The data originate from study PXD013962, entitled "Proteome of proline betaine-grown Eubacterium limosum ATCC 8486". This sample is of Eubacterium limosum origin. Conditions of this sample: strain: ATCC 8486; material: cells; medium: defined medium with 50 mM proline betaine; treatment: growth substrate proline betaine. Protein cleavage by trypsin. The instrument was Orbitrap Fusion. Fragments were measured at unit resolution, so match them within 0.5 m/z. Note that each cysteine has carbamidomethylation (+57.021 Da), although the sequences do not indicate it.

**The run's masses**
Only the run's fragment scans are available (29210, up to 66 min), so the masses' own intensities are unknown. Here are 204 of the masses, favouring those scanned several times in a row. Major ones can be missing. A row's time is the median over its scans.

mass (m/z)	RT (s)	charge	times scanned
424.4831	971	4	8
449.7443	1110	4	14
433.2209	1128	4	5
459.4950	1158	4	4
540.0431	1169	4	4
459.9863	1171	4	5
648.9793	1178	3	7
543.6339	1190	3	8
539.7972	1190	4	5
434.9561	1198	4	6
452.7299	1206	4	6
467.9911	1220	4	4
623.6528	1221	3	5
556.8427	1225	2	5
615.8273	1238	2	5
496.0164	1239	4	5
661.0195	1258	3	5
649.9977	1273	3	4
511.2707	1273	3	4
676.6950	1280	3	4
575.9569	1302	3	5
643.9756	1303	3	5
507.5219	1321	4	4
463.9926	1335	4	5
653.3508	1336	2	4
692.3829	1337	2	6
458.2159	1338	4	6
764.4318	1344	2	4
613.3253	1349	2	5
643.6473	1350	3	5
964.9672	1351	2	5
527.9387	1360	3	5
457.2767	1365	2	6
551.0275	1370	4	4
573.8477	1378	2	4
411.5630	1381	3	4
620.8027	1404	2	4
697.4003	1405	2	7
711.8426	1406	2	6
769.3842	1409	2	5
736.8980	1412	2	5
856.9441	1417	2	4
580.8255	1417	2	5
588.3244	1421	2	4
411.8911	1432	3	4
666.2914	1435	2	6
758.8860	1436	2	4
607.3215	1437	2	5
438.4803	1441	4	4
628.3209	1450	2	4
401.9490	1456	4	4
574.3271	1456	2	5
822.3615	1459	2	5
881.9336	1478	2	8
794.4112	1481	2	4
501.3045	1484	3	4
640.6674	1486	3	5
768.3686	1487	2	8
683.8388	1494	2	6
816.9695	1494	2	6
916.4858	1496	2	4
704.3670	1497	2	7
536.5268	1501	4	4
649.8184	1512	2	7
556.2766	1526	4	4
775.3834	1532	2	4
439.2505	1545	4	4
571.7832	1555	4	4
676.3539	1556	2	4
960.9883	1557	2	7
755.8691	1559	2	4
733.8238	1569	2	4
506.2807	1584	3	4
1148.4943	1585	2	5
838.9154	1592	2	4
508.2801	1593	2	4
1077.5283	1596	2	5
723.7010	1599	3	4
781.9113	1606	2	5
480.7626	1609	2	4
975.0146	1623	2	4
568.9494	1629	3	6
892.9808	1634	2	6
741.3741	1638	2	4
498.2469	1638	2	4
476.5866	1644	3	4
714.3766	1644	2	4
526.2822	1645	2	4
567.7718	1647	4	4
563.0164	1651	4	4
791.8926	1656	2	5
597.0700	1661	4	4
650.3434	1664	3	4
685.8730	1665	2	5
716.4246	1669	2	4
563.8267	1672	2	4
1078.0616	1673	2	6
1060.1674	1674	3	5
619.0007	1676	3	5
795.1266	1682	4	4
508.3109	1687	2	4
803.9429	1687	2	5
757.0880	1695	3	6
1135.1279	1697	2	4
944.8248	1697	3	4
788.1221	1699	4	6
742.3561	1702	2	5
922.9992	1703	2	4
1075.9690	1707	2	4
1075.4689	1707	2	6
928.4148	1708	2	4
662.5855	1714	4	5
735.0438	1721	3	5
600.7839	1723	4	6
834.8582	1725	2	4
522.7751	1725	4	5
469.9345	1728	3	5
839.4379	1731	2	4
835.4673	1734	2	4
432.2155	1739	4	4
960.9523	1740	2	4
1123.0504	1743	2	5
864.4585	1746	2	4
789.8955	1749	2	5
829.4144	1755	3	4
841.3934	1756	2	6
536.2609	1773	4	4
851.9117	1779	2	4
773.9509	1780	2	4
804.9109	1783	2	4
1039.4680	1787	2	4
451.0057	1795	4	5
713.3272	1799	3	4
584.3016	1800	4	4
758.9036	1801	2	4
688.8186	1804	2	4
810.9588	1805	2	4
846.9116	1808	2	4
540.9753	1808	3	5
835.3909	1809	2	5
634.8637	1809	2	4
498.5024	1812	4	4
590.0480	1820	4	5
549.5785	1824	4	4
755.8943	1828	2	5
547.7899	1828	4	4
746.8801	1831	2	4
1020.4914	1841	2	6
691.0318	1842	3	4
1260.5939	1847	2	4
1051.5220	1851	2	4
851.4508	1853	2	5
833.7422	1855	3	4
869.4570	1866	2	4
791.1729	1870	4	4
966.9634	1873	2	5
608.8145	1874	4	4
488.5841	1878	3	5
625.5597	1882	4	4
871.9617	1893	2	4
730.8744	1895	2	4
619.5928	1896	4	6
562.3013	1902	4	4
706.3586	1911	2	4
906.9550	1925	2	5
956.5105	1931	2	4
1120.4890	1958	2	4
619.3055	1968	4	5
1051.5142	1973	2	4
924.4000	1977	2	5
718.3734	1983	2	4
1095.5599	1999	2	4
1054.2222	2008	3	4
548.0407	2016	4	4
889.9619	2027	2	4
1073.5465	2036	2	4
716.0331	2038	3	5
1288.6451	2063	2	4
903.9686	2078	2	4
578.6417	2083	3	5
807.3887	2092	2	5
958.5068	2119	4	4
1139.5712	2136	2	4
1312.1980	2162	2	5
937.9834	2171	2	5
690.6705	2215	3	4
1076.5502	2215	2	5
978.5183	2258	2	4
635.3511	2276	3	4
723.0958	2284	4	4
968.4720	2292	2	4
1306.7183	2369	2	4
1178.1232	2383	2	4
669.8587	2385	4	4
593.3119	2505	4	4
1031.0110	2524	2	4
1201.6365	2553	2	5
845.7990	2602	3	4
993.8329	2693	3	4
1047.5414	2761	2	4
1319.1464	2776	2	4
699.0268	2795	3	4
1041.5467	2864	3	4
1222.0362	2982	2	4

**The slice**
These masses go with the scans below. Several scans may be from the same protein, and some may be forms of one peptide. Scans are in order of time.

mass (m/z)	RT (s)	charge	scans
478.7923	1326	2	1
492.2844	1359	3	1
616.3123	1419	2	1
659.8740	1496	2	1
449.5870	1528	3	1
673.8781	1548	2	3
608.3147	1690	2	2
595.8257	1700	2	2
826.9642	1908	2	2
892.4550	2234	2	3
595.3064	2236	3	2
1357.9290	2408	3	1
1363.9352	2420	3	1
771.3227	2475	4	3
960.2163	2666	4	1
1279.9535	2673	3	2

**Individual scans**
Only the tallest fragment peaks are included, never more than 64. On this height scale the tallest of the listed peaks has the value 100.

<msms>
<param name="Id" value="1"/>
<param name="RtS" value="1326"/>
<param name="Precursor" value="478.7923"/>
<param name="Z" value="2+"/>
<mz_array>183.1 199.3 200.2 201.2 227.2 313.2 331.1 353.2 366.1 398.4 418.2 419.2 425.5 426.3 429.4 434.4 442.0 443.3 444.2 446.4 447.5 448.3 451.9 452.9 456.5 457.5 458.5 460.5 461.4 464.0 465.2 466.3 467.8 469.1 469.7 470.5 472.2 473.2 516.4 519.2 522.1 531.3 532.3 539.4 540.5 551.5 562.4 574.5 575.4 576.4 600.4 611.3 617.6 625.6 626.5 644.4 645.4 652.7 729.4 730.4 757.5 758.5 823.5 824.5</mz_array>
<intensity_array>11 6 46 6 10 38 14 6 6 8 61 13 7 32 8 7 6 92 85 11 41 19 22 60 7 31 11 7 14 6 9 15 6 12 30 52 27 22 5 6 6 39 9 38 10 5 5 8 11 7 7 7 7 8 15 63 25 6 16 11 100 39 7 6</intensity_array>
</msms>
Suggested sequence: AQILISPSK
Conf.: almost certain
Annotated peaks:
183.1  b2-17
200.2  b2
313.2  b3
331.1  y3
418.2  y4
419.2  y4 M+1
426.3  b4
443.3  y8^2+
469.7  precursor-18^2+
531.3  y5
532.3  y5 M+1
539.4  b5
540.5  b5 M+1
626.5  b6
644.4  y6
645.4  y6 M+1
757.5  y7
758.5  y7 M+1

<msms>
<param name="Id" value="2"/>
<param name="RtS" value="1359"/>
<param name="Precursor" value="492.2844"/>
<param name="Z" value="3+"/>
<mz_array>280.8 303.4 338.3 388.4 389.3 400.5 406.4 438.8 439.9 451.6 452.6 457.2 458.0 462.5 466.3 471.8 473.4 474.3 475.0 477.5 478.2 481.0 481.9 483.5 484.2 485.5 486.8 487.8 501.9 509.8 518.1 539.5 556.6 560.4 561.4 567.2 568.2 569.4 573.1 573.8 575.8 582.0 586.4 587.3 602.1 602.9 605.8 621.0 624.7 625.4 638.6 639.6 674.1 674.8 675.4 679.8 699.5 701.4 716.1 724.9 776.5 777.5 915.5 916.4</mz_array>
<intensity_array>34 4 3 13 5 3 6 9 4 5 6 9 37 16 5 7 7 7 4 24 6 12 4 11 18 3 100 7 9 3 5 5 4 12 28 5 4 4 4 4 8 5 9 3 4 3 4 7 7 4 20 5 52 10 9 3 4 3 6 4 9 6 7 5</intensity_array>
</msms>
Suggested sequence: KALCLITDSGLKR
Conf.: almost certain
Annotated peaks:
280.8  y5^2+
338.3  y6^2+
458.0  b8^2+
501.9  b9^2+ or y9^2+
560.4  y5
582.0  y10^2+
586.4  b5
587.3  b5 M+1
638.6  y11^2+
674.1  y12^2+
675.4  y6
699.5  b6
776.5  y7
777.5  y7 M+1
915.5  b8
916.4  b8 M+1

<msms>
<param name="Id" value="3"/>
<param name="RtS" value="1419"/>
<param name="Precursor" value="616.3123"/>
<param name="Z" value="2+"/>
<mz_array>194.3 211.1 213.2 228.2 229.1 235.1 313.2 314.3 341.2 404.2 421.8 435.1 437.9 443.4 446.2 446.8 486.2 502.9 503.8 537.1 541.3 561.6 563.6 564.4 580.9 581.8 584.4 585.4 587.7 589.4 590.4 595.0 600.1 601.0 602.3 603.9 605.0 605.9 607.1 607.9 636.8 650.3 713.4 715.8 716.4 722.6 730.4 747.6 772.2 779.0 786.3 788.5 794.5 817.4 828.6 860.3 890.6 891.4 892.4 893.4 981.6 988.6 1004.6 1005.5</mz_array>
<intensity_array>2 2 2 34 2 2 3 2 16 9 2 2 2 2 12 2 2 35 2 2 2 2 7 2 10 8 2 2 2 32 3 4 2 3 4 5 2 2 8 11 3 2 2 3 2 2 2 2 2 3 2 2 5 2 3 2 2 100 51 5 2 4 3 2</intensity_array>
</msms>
Suggested sequence: LNIPGM(ox)SVCPK
Conf.: almost certain
Annotated peaks:
228.2  b2
313.2  a3
341.2  b3
404.2  y3
446.2  y8^2+
502.9  y9^2+
794.5  y7
828.6  b8
891.4  y8
892.4  y8 M+1
988.6  b9
1004.6  y9

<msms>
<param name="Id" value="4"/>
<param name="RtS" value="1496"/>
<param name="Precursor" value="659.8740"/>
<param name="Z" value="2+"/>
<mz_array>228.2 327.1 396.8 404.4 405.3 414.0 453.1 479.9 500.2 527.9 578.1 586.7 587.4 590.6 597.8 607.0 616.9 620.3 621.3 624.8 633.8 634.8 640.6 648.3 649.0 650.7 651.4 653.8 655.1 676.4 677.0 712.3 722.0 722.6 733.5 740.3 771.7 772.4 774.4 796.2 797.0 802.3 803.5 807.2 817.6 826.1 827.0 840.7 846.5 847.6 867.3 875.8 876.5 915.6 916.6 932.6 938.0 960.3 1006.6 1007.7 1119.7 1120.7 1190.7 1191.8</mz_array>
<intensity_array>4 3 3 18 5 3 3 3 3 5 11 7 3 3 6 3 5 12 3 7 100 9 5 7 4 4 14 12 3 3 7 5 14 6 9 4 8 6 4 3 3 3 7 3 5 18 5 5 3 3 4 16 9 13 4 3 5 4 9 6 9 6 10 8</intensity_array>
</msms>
Against scan 2, the neutral mass is about 156.10 Da lighter. Shared peaks include that scan's b8. Shifted by that mass: scan 2's y5 to 404.4 (y4 here), y7 to 620.3 (y6 here).
Suggested sequence: KALCLITDSGLK
Conf.: almost certain
Annotated peaks:
404.4  y4
405.3  y4 M+1
620.3  y6
621.3  y6 M+1
733.5  y7
846.5  y8
915.6  b8
916.6  b8 M+1
1006.6  y9
1007.7  y9 M+1
1119.7  y10
1120.7  y10 M+1
1190.7  y11
1191.8  y11 M+1

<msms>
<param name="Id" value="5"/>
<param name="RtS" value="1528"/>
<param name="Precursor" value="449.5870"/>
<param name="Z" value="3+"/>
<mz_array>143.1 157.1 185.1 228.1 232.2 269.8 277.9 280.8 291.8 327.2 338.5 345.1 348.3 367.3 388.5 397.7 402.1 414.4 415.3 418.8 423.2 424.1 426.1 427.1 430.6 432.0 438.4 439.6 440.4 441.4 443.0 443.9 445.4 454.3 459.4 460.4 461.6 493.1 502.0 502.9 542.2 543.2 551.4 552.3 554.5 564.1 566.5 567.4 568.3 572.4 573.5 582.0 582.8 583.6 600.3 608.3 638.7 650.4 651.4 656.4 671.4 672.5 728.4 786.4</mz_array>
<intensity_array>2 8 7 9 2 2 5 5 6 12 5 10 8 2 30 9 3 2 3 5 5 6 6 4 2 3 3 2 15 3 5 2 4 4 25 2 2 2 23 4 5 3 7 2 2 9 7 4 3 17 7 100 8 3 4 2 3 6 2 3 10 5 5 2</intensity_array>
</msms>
Suggested sequence: ALCLITDSGLKR
Conf.: almost certain
Annotated peaks:
157.1  a2 or y1-18
185.1  b2
327.2  b3-18
345.1  b3
388.5  y10^3+ or y7^2+
440.4  b4-18
441.4  b4-18 M+1
445.4  y8^2+
502.0  y9^2+
582.0  y10^2+

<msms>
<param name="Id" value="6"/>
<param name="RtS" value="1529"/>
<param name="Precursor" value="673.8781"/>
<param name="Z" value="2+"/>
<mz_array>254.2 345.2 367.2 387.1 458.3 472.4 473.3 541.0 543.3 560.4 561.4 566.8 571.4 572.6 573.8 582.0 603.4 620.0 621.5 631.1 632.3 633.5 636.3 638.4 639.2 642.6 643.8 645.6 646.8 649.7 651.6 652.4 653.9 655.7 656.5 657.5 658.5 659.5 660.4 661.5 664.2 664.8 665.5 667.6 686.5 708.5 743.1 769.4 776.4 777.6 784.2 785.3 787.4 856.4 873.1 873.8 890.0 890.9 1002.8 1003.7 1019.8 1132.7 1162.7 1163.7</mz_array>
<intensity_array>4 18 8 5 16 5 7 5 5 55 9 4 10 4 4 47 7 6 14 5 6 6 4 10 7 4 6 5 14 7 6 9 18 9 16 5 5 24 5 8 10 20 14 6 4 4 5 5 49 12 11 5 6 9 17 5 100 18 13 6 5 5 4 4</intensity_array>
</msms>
Against scan 2, the neutral mass is about 128.09 Da lighter. The peaks in common include scan 2's y5, y7, y10^2+ and y11^2+. Moved by the same mass: scan 2's b5 to 458.3 (b4 here), b6 to 571.4 (b5 here), b8 to 787.4 (b7 here).
Suggested sequence: ALCLITDSGLKR
Conf.: almost certain
Annotated peaks:
345.2  b3
458.3  b4
473.3  y4
560.4  y5
561.4  y5 M+1
571.4  b5
582.0  y10^2+
638.4  y11^2+
664.8  precursor-18^2+
769.4  b7-18
776.4  y7
777.6  y7 M+1
787.4  b7
856.4  b8-18
1002.8  y9
1003.7  y9 M+1
1162.7  y10

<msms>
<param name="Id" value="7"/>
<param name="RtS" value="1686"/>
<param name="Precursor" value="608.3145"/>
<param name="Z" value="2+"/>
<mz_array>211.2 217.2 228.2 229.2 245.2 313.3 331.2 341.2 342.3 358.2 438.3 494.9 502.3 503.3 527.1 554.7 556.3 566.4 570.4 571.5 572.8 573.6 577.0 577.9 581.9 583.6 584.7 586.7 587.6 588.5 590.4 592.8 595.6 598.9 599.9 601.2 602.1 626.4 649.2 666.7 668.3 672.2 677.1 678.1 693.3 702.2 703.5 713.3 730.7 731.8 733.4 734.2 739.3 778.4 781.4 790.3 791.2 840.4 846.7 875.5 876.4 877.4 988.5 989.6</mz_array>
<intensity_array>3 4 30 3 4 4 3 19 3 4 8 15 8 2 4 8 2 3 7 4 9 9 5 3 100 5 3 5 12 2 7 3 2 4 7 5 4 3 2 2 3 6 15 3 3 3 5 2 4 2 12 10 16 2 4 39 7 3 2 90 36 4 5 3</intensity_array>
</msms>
Against scan 3, this peptide measures about 16.00 Da lighter. Recurring here: scan 3's b2 and b3. Shifted by that mass, divided by the ion's charge: scan 3's y7 to 778.4, y8 to 875.5, y9 to 988.5, y9^2+ to 494.9.
Suggested sequence: LNIPGMSVCPK
Conf.: almost certain
Annotated peaks:
211.2  b2-17
228.2  b2
313.3  a3
341.2  b3
438.3  b4
494.9  y9^2+
503.3  y4
626.4  b6
713.3  b7
778.4  y7
875.5  y8
876.4  y8 M+1
988.5  y9
989.6  y9 M+1

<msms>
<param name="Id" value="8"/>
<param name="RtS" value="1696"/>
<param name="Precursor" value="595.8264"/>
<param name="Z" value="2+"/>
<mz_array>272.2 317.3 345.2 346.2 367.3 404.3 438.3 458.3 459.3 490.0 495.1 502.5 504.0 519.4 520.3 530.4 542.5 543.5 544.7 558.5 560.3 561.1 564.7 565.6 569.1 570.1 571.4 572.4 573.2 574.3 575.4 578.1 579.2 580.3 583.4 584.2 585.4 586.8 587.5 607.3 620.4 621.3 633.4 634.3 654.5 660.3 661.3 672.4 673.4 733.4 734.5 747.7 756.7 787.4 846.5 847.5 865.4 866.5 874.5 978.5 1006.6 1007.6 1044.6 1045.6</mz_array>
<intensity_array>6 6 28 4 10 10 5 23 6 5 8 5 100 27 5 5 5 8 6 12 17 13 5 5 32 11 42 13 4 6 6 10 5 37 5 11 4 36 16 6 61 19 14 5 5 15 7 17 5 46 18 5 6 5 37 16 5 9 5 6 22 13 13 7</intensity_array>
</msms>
Relative to scan 4, the neutral mass is about 128.10 Da lighter. Recurring here: scan 4's y4, y6, y7, y8 and y9. Moved by the same mass: scan 4's b8 to 787.4 (b7 here).
Suggested sequence: ALCLITDSGLK
Conf.: almost certain
Annotated peaks:
345.2  b3
367.3  y7^2+
404.3  y4
458.3  b4
459.3  b4 M+1
504.0  y9^2+
519.4  y5
520.3  y5 M+1
571.4  b5
572.4  b5 M+1
586.8  precursor-18^2+
620.4  y6
621.3  y6 M+1
654.5  b6-18
672.4  b6
673.4  b6 M+1
733.4  y7
734.5  y7 M+1
787.4  b7
846.5  y8
847.5  y8 M+1
874.5  b8
1006.6  y9
1007.6  y9 M+1
1044.6  b10
1045.6  b10 M+1

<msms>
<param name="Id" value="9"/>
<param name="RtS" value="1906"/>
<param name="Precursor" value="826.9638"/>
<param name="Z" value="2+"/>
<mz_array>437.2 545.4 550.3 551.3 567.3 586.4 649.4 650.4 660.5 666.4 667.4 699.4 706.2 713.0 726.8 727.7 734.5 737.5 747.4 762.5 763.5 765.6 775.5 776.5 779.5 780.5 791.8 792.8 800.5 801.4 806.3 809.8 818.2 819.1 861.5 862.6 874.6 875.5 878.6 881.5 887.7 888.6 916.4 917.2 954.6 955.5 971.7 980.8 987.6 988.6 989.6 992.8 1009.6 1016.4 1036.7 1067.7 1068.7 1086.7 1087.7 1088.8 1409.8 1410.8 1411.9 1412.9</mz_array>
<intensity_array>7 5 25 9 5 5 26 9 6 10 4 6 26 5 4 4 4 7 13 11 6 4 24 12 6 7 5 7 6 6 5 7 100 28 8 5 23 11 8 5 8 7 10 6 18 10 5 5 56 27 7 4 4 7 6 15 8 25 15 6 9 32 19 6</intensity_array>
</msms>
Suggested sequence: QNPNLVLVDTDIIAK
Conf.: almost certain
Annotated peaks:
437.2  b4-17
550.3  b5-17
551.3  b5-17 M+1
567.3  b5
649.4  b6-17
650.4  b6-17 M+1
660.5  y6
666.4  b6
667.4  b6 M+1
706.2  y13^2+
762.5  b7-17
763.5  b7-17 M+1
775.5  y7
776.5  y7 M+1
779.5  b7
818.2  precursor-18^2+
861.5  b8-17
862.6  b8-17 M+1
874.6  y8
875.5  y8 M+1
878.6  b8
987.6  y9
988.6  y9 M+1
1086.7  y10
1087.7  y10 M+1
1410.8  y13
1411.9  y13 M+1

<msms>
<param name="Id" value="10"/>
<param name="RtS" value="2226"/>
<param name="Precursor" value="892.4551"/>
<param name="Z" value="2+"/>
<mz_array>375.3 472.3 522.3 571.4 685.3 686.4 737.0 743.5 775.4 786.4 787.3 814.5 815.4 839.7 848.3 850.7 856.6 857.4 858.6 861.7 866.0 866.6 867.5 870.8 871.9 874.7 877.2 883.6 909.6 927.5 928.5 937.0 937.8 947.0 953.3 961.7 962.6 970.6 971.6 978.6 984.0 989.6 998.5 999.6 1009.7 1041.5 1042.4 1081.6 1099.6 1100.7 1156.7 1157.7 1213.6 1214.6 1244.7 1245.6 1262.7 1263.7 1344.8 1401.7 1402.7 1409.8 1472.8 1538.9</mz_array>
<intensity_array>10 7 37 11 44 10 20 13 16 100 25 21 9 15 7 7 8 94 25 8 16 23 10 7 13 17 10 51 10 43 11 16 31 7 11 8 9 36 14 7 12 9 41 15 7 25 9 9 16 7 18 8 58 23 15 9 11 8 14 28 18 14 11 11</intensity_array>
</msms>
Suggested sequence: LVVAGMGDALATYFEAR
Conf.: almost certain
Annotated peaks:
375.3  y3
522.3  y4
571.4  b6
685.3  y5
686.4  y5 M+1
737.0  y14^2+
743.5  b8
786.4  y6
787.3  y6 M+1
814.5  b9
815.4  b9 M+1
857.4  y7
858.6  y7 M+1
883.6  precursor-18^2+
909.6  b10-18
927.5  b10
928.5  b10 M+1
970.6  y8
971.6  y8 M+1
998.5  b11
999.6  b11 M+1
1041.5  y9
1042.4  y9 M+1
1081.6  b12-18
1099.6  b12
1100.7  b12 M+1
1156.7  y10
1157.7  y10 M+1
1213.6  y11
1214.6  y11 M+1
1244.7  b13-18
1245.6  b13-18 M+1
1262.7  b13
1263.7  b13 M+1
1344.8  y12
1401.7  y13
1402.7  y13 M+1
1409.8  b14
1472.8  y14
1538.9  b15

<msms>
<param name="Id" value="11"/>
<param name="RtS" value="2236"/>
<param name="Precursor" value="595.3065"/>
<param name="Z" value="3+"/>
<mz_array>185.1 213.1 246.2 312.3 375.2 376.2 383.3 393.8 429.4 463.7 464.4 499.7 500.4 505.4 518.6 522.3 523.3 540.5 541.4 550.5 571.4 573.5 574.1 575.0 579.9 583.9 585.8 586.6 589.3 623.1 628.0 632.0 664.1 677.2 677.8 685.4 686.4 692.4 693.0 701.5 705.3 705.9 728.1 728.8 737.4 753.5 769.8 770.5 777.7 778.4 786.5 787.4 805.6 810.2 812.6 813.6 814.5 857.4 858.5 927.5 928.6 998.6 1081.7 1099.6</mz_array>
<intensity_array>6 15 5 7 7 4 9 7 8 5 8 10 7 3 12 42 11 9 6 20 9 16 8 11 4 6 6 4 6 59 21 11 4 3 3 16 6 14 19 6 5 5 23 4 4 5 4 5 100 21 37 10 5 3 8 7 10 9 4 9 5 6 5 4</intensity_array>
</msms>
The same neutral mass as scan 10, at another charge and at about the same time. Shared peaks include scan 10's b9, b10, b11, b12, y3, y4, y5 and y7.
Suggested sequence: LVVAGMGDALATYFEAR
Conf.: almost certain
Annotated peaks:
185.1  a2
213.1  b2
246.2  y2
312.3  b3
375.2  y3
383.3  b4
393.8  y6^2+
464.4  b10^2+
499.7  b11^2+
522.3  y4
523.3  y4 M+1
550.5  b12^2+
571.4  b6
623.1  b13-18^2+
632.0  b13^2+
685.4  y5
686.4  y5 M+1
692.4  y13-18^2+
701.5  y13^2+
728.1  y14-18^2+
777.7  y15-18^2+
786.5  y15^2+ or y6
814.5  b9
857.4  y7
858.5  y7 M+1
927.5  b10
928.6  b10 M+1
998.6  b11
1099.6  b12

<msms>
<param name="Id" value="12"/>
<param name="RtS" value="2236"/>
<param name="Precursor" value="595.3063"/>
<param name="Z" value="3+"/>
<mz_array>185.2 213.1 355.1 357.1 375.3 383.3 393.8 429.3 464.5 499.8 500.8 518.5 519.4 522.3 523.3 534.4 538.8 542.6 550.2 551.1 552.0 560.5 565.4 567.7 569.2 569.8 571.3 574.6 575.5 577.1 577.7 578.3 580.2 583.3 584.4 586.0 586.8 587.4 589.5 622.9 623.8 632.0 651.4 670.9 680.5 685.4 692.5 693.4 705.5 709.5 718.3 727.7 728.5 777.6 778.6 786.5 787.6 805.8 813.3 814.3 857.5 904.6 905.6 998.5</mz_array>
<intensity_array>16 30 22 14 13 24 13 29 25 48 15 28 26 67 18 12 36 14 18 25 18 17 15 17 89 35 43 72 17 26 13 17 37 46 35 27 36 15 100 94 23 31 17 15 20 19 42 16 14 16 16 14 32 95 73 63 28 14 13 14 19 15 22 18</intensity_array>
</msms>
Same precursor as scan 11 and at about the same time. Shared peaks include that scan's b11^2+, b12^2+, b13^2+, y3, y4, y5, y6^2+ and y7.
Suggested sequence: LVVAGMGDALATYFEAR
Conf.: almost certain
Annotated peaks:
185.2  a2
213.1  b2
375.3  y3
383.3  b4
393.8  y6^2+
429.3  y7^2+
464.5  b10^2+
499.8  b11^2+
522.3  y4
523.3  y4 M+1
550.2  b12^2+
571.3  b6
589.5  precursor-18^3+
622.9  b13-18^2+
632.0  b13^2+
685.4  y5
705.5  b14^2+
786.5  y6 or y15^2+
805.8  b16^2+
814.3  b9
857.5  y7
998.5  b11

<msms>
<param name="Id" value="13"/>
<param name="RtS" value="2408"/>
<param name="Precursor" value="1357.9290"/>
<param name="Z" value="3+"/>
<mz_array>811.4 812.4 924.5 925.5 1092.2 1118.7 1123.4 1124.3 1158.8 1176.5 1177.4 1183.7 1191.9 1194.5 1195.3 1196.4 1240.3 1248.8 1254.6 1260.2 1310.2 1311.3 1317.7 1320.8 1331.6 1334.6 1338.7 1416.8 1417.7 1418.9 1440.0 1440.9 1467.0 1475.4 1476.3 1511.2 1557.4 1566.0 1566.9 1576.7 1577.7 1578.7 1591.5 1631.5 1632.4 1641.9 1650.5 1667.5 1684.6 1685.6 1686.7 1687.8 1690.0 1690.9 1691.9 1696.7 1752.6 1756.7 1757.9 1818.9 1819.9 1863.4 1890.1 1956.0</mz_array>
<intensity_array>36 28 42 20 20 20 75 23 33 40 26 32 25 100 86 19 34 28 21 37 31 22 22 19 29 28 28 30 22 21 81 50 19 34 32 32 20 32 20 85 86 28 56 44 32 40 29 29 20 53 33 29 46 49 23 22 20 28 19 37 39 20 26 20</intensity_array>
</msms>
Suggested sequence: ACEASNASTCAAGTTTMAAQNLAELCYDTLIEEGFMAK
Conf.: highly likely
Annotated peaks:
811.4  y7
924.5  y8
925.5  y8 M+1
1092.2  b22^2+
1118.7  b23-18^2+
1123.4  b11 or y19^2+
1158.8  y20^2+
1176.5  b12-18
1191.9  b24^2+
1194.5  b12
1195.3  b12 M+1
1248.8  b25^2+
1310.2  y23^2+
1334.6  b14-18
1416.8  y12
1417.7  y12 M+1
1440.0  y26^2+
1475.4  y27^2+
1576.7  y13
1577.7  y13 M+1
1631.5  b31^2+
1685.6  b17
1686.7  b17 M+1
1690.0  y14
1690.9  y14 M+1
1756.7  b18
1757.9  b18 M+1
1818.9  y15
1819.9  y15 M+1
1956.0  b20

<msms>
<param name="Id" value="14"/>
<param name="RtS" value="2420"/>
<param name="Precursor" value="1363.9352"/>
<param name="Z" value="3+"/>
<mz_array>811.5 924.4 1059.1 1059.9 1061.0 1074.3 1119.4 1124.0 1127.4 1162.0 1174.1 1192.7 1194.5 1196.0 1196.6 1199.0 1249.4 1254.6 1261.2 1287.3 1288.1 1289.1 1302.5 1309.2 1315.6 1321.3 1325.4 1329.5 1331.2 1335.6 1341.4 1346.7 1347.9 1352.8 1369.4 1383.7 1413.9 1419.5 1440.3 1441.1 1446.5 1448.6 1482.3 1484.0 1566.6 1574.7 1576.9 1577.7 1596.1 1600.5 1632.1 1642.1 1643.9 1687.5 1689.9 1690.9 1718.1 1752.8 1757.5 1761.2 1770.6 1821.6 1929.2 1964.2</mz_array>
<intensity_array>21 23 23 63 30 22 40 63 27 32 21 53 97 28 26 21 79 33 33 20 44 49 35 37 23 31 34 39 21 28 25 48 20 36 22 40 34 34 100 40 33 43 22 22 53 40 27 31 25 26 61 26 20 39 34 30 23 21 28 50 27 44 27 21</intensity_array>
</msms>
Suggested sequence: ACEASNASTCAAGTTTM(ox)AAQNLAELCYDTLIEEGFMAK with an M+2 precursor
Conf.: less likely
Next best: ACEASNASTCAAGTTTM(ox)AAQN(deam)LAELCYDTLIEEGFMAK with an M+1 precursor (less likely)
A deamidated peptide is hard to tell from a heavier isotope of the unmodified one.
Annotated peaks for the first candidate:
811.5  y7
924.4  y8
1059.1  y18^2+
1194.5  b12 or y21^2+
1335.6  b14-17
1419.5  y25^2+
1576.9  y13
1689.9  y14
1690.9  y14 M+1
1929.2  y36^2+

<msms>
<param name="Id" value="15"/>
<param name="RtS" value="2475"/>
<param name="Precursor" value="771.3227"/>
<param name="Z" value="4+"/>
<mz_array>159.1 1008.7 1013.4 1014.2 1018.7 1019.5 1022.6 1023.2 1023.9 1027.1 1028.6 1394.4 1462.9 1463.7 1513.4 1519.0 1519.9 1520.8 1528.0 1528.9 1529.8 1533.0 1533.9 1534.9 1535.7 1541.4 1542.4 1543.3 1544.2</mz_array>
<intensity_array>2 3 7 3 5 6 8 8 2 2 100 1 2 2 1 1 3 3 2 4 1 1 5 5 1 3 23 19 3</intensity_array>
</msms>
Suggested sequence: not identified

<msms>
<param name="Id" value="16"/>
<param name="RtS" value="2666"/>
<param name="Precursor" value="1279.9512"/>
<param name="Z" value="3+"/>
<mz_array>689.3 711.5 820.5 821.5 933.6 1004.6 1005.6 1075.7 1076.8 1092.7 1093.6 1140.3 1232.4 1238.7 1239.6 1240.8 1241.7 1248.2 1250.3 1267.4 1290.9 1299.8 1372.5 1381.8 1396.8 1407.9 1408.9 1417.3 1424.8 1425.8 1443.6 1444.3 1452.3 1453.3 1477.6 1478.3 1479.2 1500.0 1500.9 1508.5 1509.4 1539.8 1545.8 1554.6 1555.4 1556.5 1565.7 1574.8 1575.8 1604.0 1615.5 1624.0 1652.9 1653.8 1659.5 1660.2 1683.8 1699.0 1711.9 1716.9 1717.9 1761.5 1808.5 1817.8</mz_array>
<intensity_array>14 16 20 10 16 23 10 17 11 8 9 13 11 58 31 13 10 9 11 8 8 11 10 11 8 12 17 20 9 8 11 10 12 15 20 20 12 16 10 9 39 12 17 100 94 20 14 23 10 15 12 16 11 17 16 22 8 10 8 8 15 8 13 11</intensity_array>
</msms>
Suggested sequence: AVAEASTVPDESIHNMPFEVTADSVYAAIMVADSLGK with an M+2 precursor
Conf.: about even
Next best: AVAEASTVPDESIHN(deam)MPFEVTADSVYAAIMVADSLGK with an M+1 precursor (about even)
A deamidated peptide is hard to tell from a heavier isotope of the unmodified one.
Annotated peaks for the first candidate:
711.5  b8-18
820.5  y8
821.5  y8 M+1
933.6  y9
1004.6  y10
1005.6  y10 M+1
1075.7  y11
1076.8  y11 M+1
1092.7  y21^2+
1140.3  b22-18^2+
1238.7  y12
1239.6  y12 M+1
1250.3  b24^2+
1290.9  b25-18^2+
1299.8  b25^2+
1424.8  y14
1425.8  y14 M+1
1452.3  b28^2+
1539.8  y15
1554.6  y29^2+
1604.0  y30^2+
1624.0  b31^2+
1652.9  b16
1659.5  b32^2+
1711.9  y17
1716.9  b33^2+

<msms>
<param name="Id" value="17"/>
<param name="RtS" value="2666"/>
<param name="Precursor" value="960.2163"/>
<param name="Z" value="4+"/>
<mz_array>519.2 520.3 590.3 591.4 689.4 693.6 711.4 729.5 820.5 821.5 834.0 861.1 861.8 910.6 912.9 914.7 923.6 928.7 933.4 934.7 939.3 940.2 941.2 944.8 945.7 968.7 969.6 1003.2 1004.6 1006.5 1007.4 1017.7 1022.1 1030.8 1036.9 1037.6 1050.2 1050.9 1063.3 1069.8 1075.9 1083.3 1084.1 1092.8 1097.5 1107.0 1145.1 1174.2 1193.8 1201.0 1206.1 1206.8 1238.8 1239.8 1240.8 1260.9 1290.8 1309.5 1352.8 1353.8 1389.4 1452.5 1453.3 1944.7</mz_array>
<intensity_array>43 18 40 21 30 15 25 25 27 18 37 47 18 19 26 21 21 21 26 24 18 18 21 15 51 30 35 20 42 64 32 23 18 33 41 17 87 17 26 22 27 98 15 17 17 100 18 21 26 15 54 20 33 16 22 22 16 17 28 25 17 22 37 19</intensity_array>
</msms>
Suggested sequence: AVAEASTVPDESIHNMPFEVTADSVYAAIMVADSLGK with an M+2 precursor
Conf.: highly likely
Annotated peaks:
519.2  y5
520.3  y5 M+1
590.3  y6
591.4  y6 M+1
689.4  y7
711.4  b8-18
729.5  b8
820.5  y8
821.5  y8 M+1
1004.6  y10
1036.9  y29^3+
1063.3  b20^2+
1069.8  y30^3+
1092.8  y21^2+
1238.8  y12
1239.8  y12 M+1
1290.8  b25-18^2+
1452.5  b28^2+

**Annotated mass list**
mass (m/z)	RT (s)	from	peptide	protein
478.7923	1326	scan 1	AQILISPSK	Glycerol dehydrogenase (A0ABT5UKZ9)
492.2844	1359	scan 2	KALCLITDSGLKR	Glycerol dehydrogenase (A0ABT5UKZ9)
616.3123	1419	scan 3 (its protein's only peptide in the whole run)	LNIPGM(ox)SVCPK	rpmF (rests on one peptide)
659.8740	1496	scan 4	KALCLITDSGLK	Glycerol dehydrogenase (A0ABT5UKZ9)
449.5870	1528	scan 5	ALCLITDSGLKR	Glycerol dehydrogenase (A0ABT5UKZ9)
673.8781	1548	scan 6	ALCLITDSGLKR	Glycerol dehydrogenase (A0ABT5UKZ9)
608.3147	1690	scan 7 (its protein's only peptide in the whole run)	LNIPGMSVCPK	rpmF (rests on one peptide)
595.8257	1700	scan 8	ALCLITDSGLK	Glycerol dehydrogenase (A0ABT5UKZ9)
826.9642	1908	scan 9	QNPNLVLVDTDIIAK	Glycerol dehydrogenase (A0ABT5UKZ9)
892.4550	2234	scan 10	LVVAGMGDALATYFEAR	Glycerol dehydrogenase (A0ABT5UKZ9)
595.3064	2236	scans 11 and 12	LVVAGMGDALATYFEAR	Glycerol dehydrogenase (A0ABT5UKZ9)
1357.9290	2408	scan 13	ACEASNASTCAAGTTTMAAQNLAELCYDTLIEEGFMAK	Glycerol dehydrogenase (A0ABT5UKZ9)
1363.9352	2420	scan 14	ACEASNASTCAAGTTTM(ox)AAQNLAELCYDTLIEEGFMAK with an M+2 precursor (only a guess)	Glycerol dehydrogenase (A0ABT5UKZ9), if the peptide is right
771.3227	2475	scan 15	unknown	-
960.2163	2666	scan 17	AVAEASTVPDESIHNMPFEVTADSVYAAIMVADSLGK with an M+2 precursor	Glycerol dehydrogenase (A0ABT5UKZ9)
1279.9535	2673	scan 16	AVAEASTVPDESIHNMPFEVTADSVYAAIMVADSLGK with an M+2 precursor (uncertain)	Glycerol dehydrogenase (A0ABT5UKZ9)

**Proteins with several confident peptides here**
- Scans 1, 2, 4, 5, 6, 8, 9, 10, 11, 12, 13, 16 and 17: 9 peptides of Glycerol dehydrogenase (PTZ04_04905, A0ABT5UKZ9). These scans cover residues 2-10, 31-43, 145-159, 164-218 and 324-360 of its 364 residues. Scan 14 may belong here too.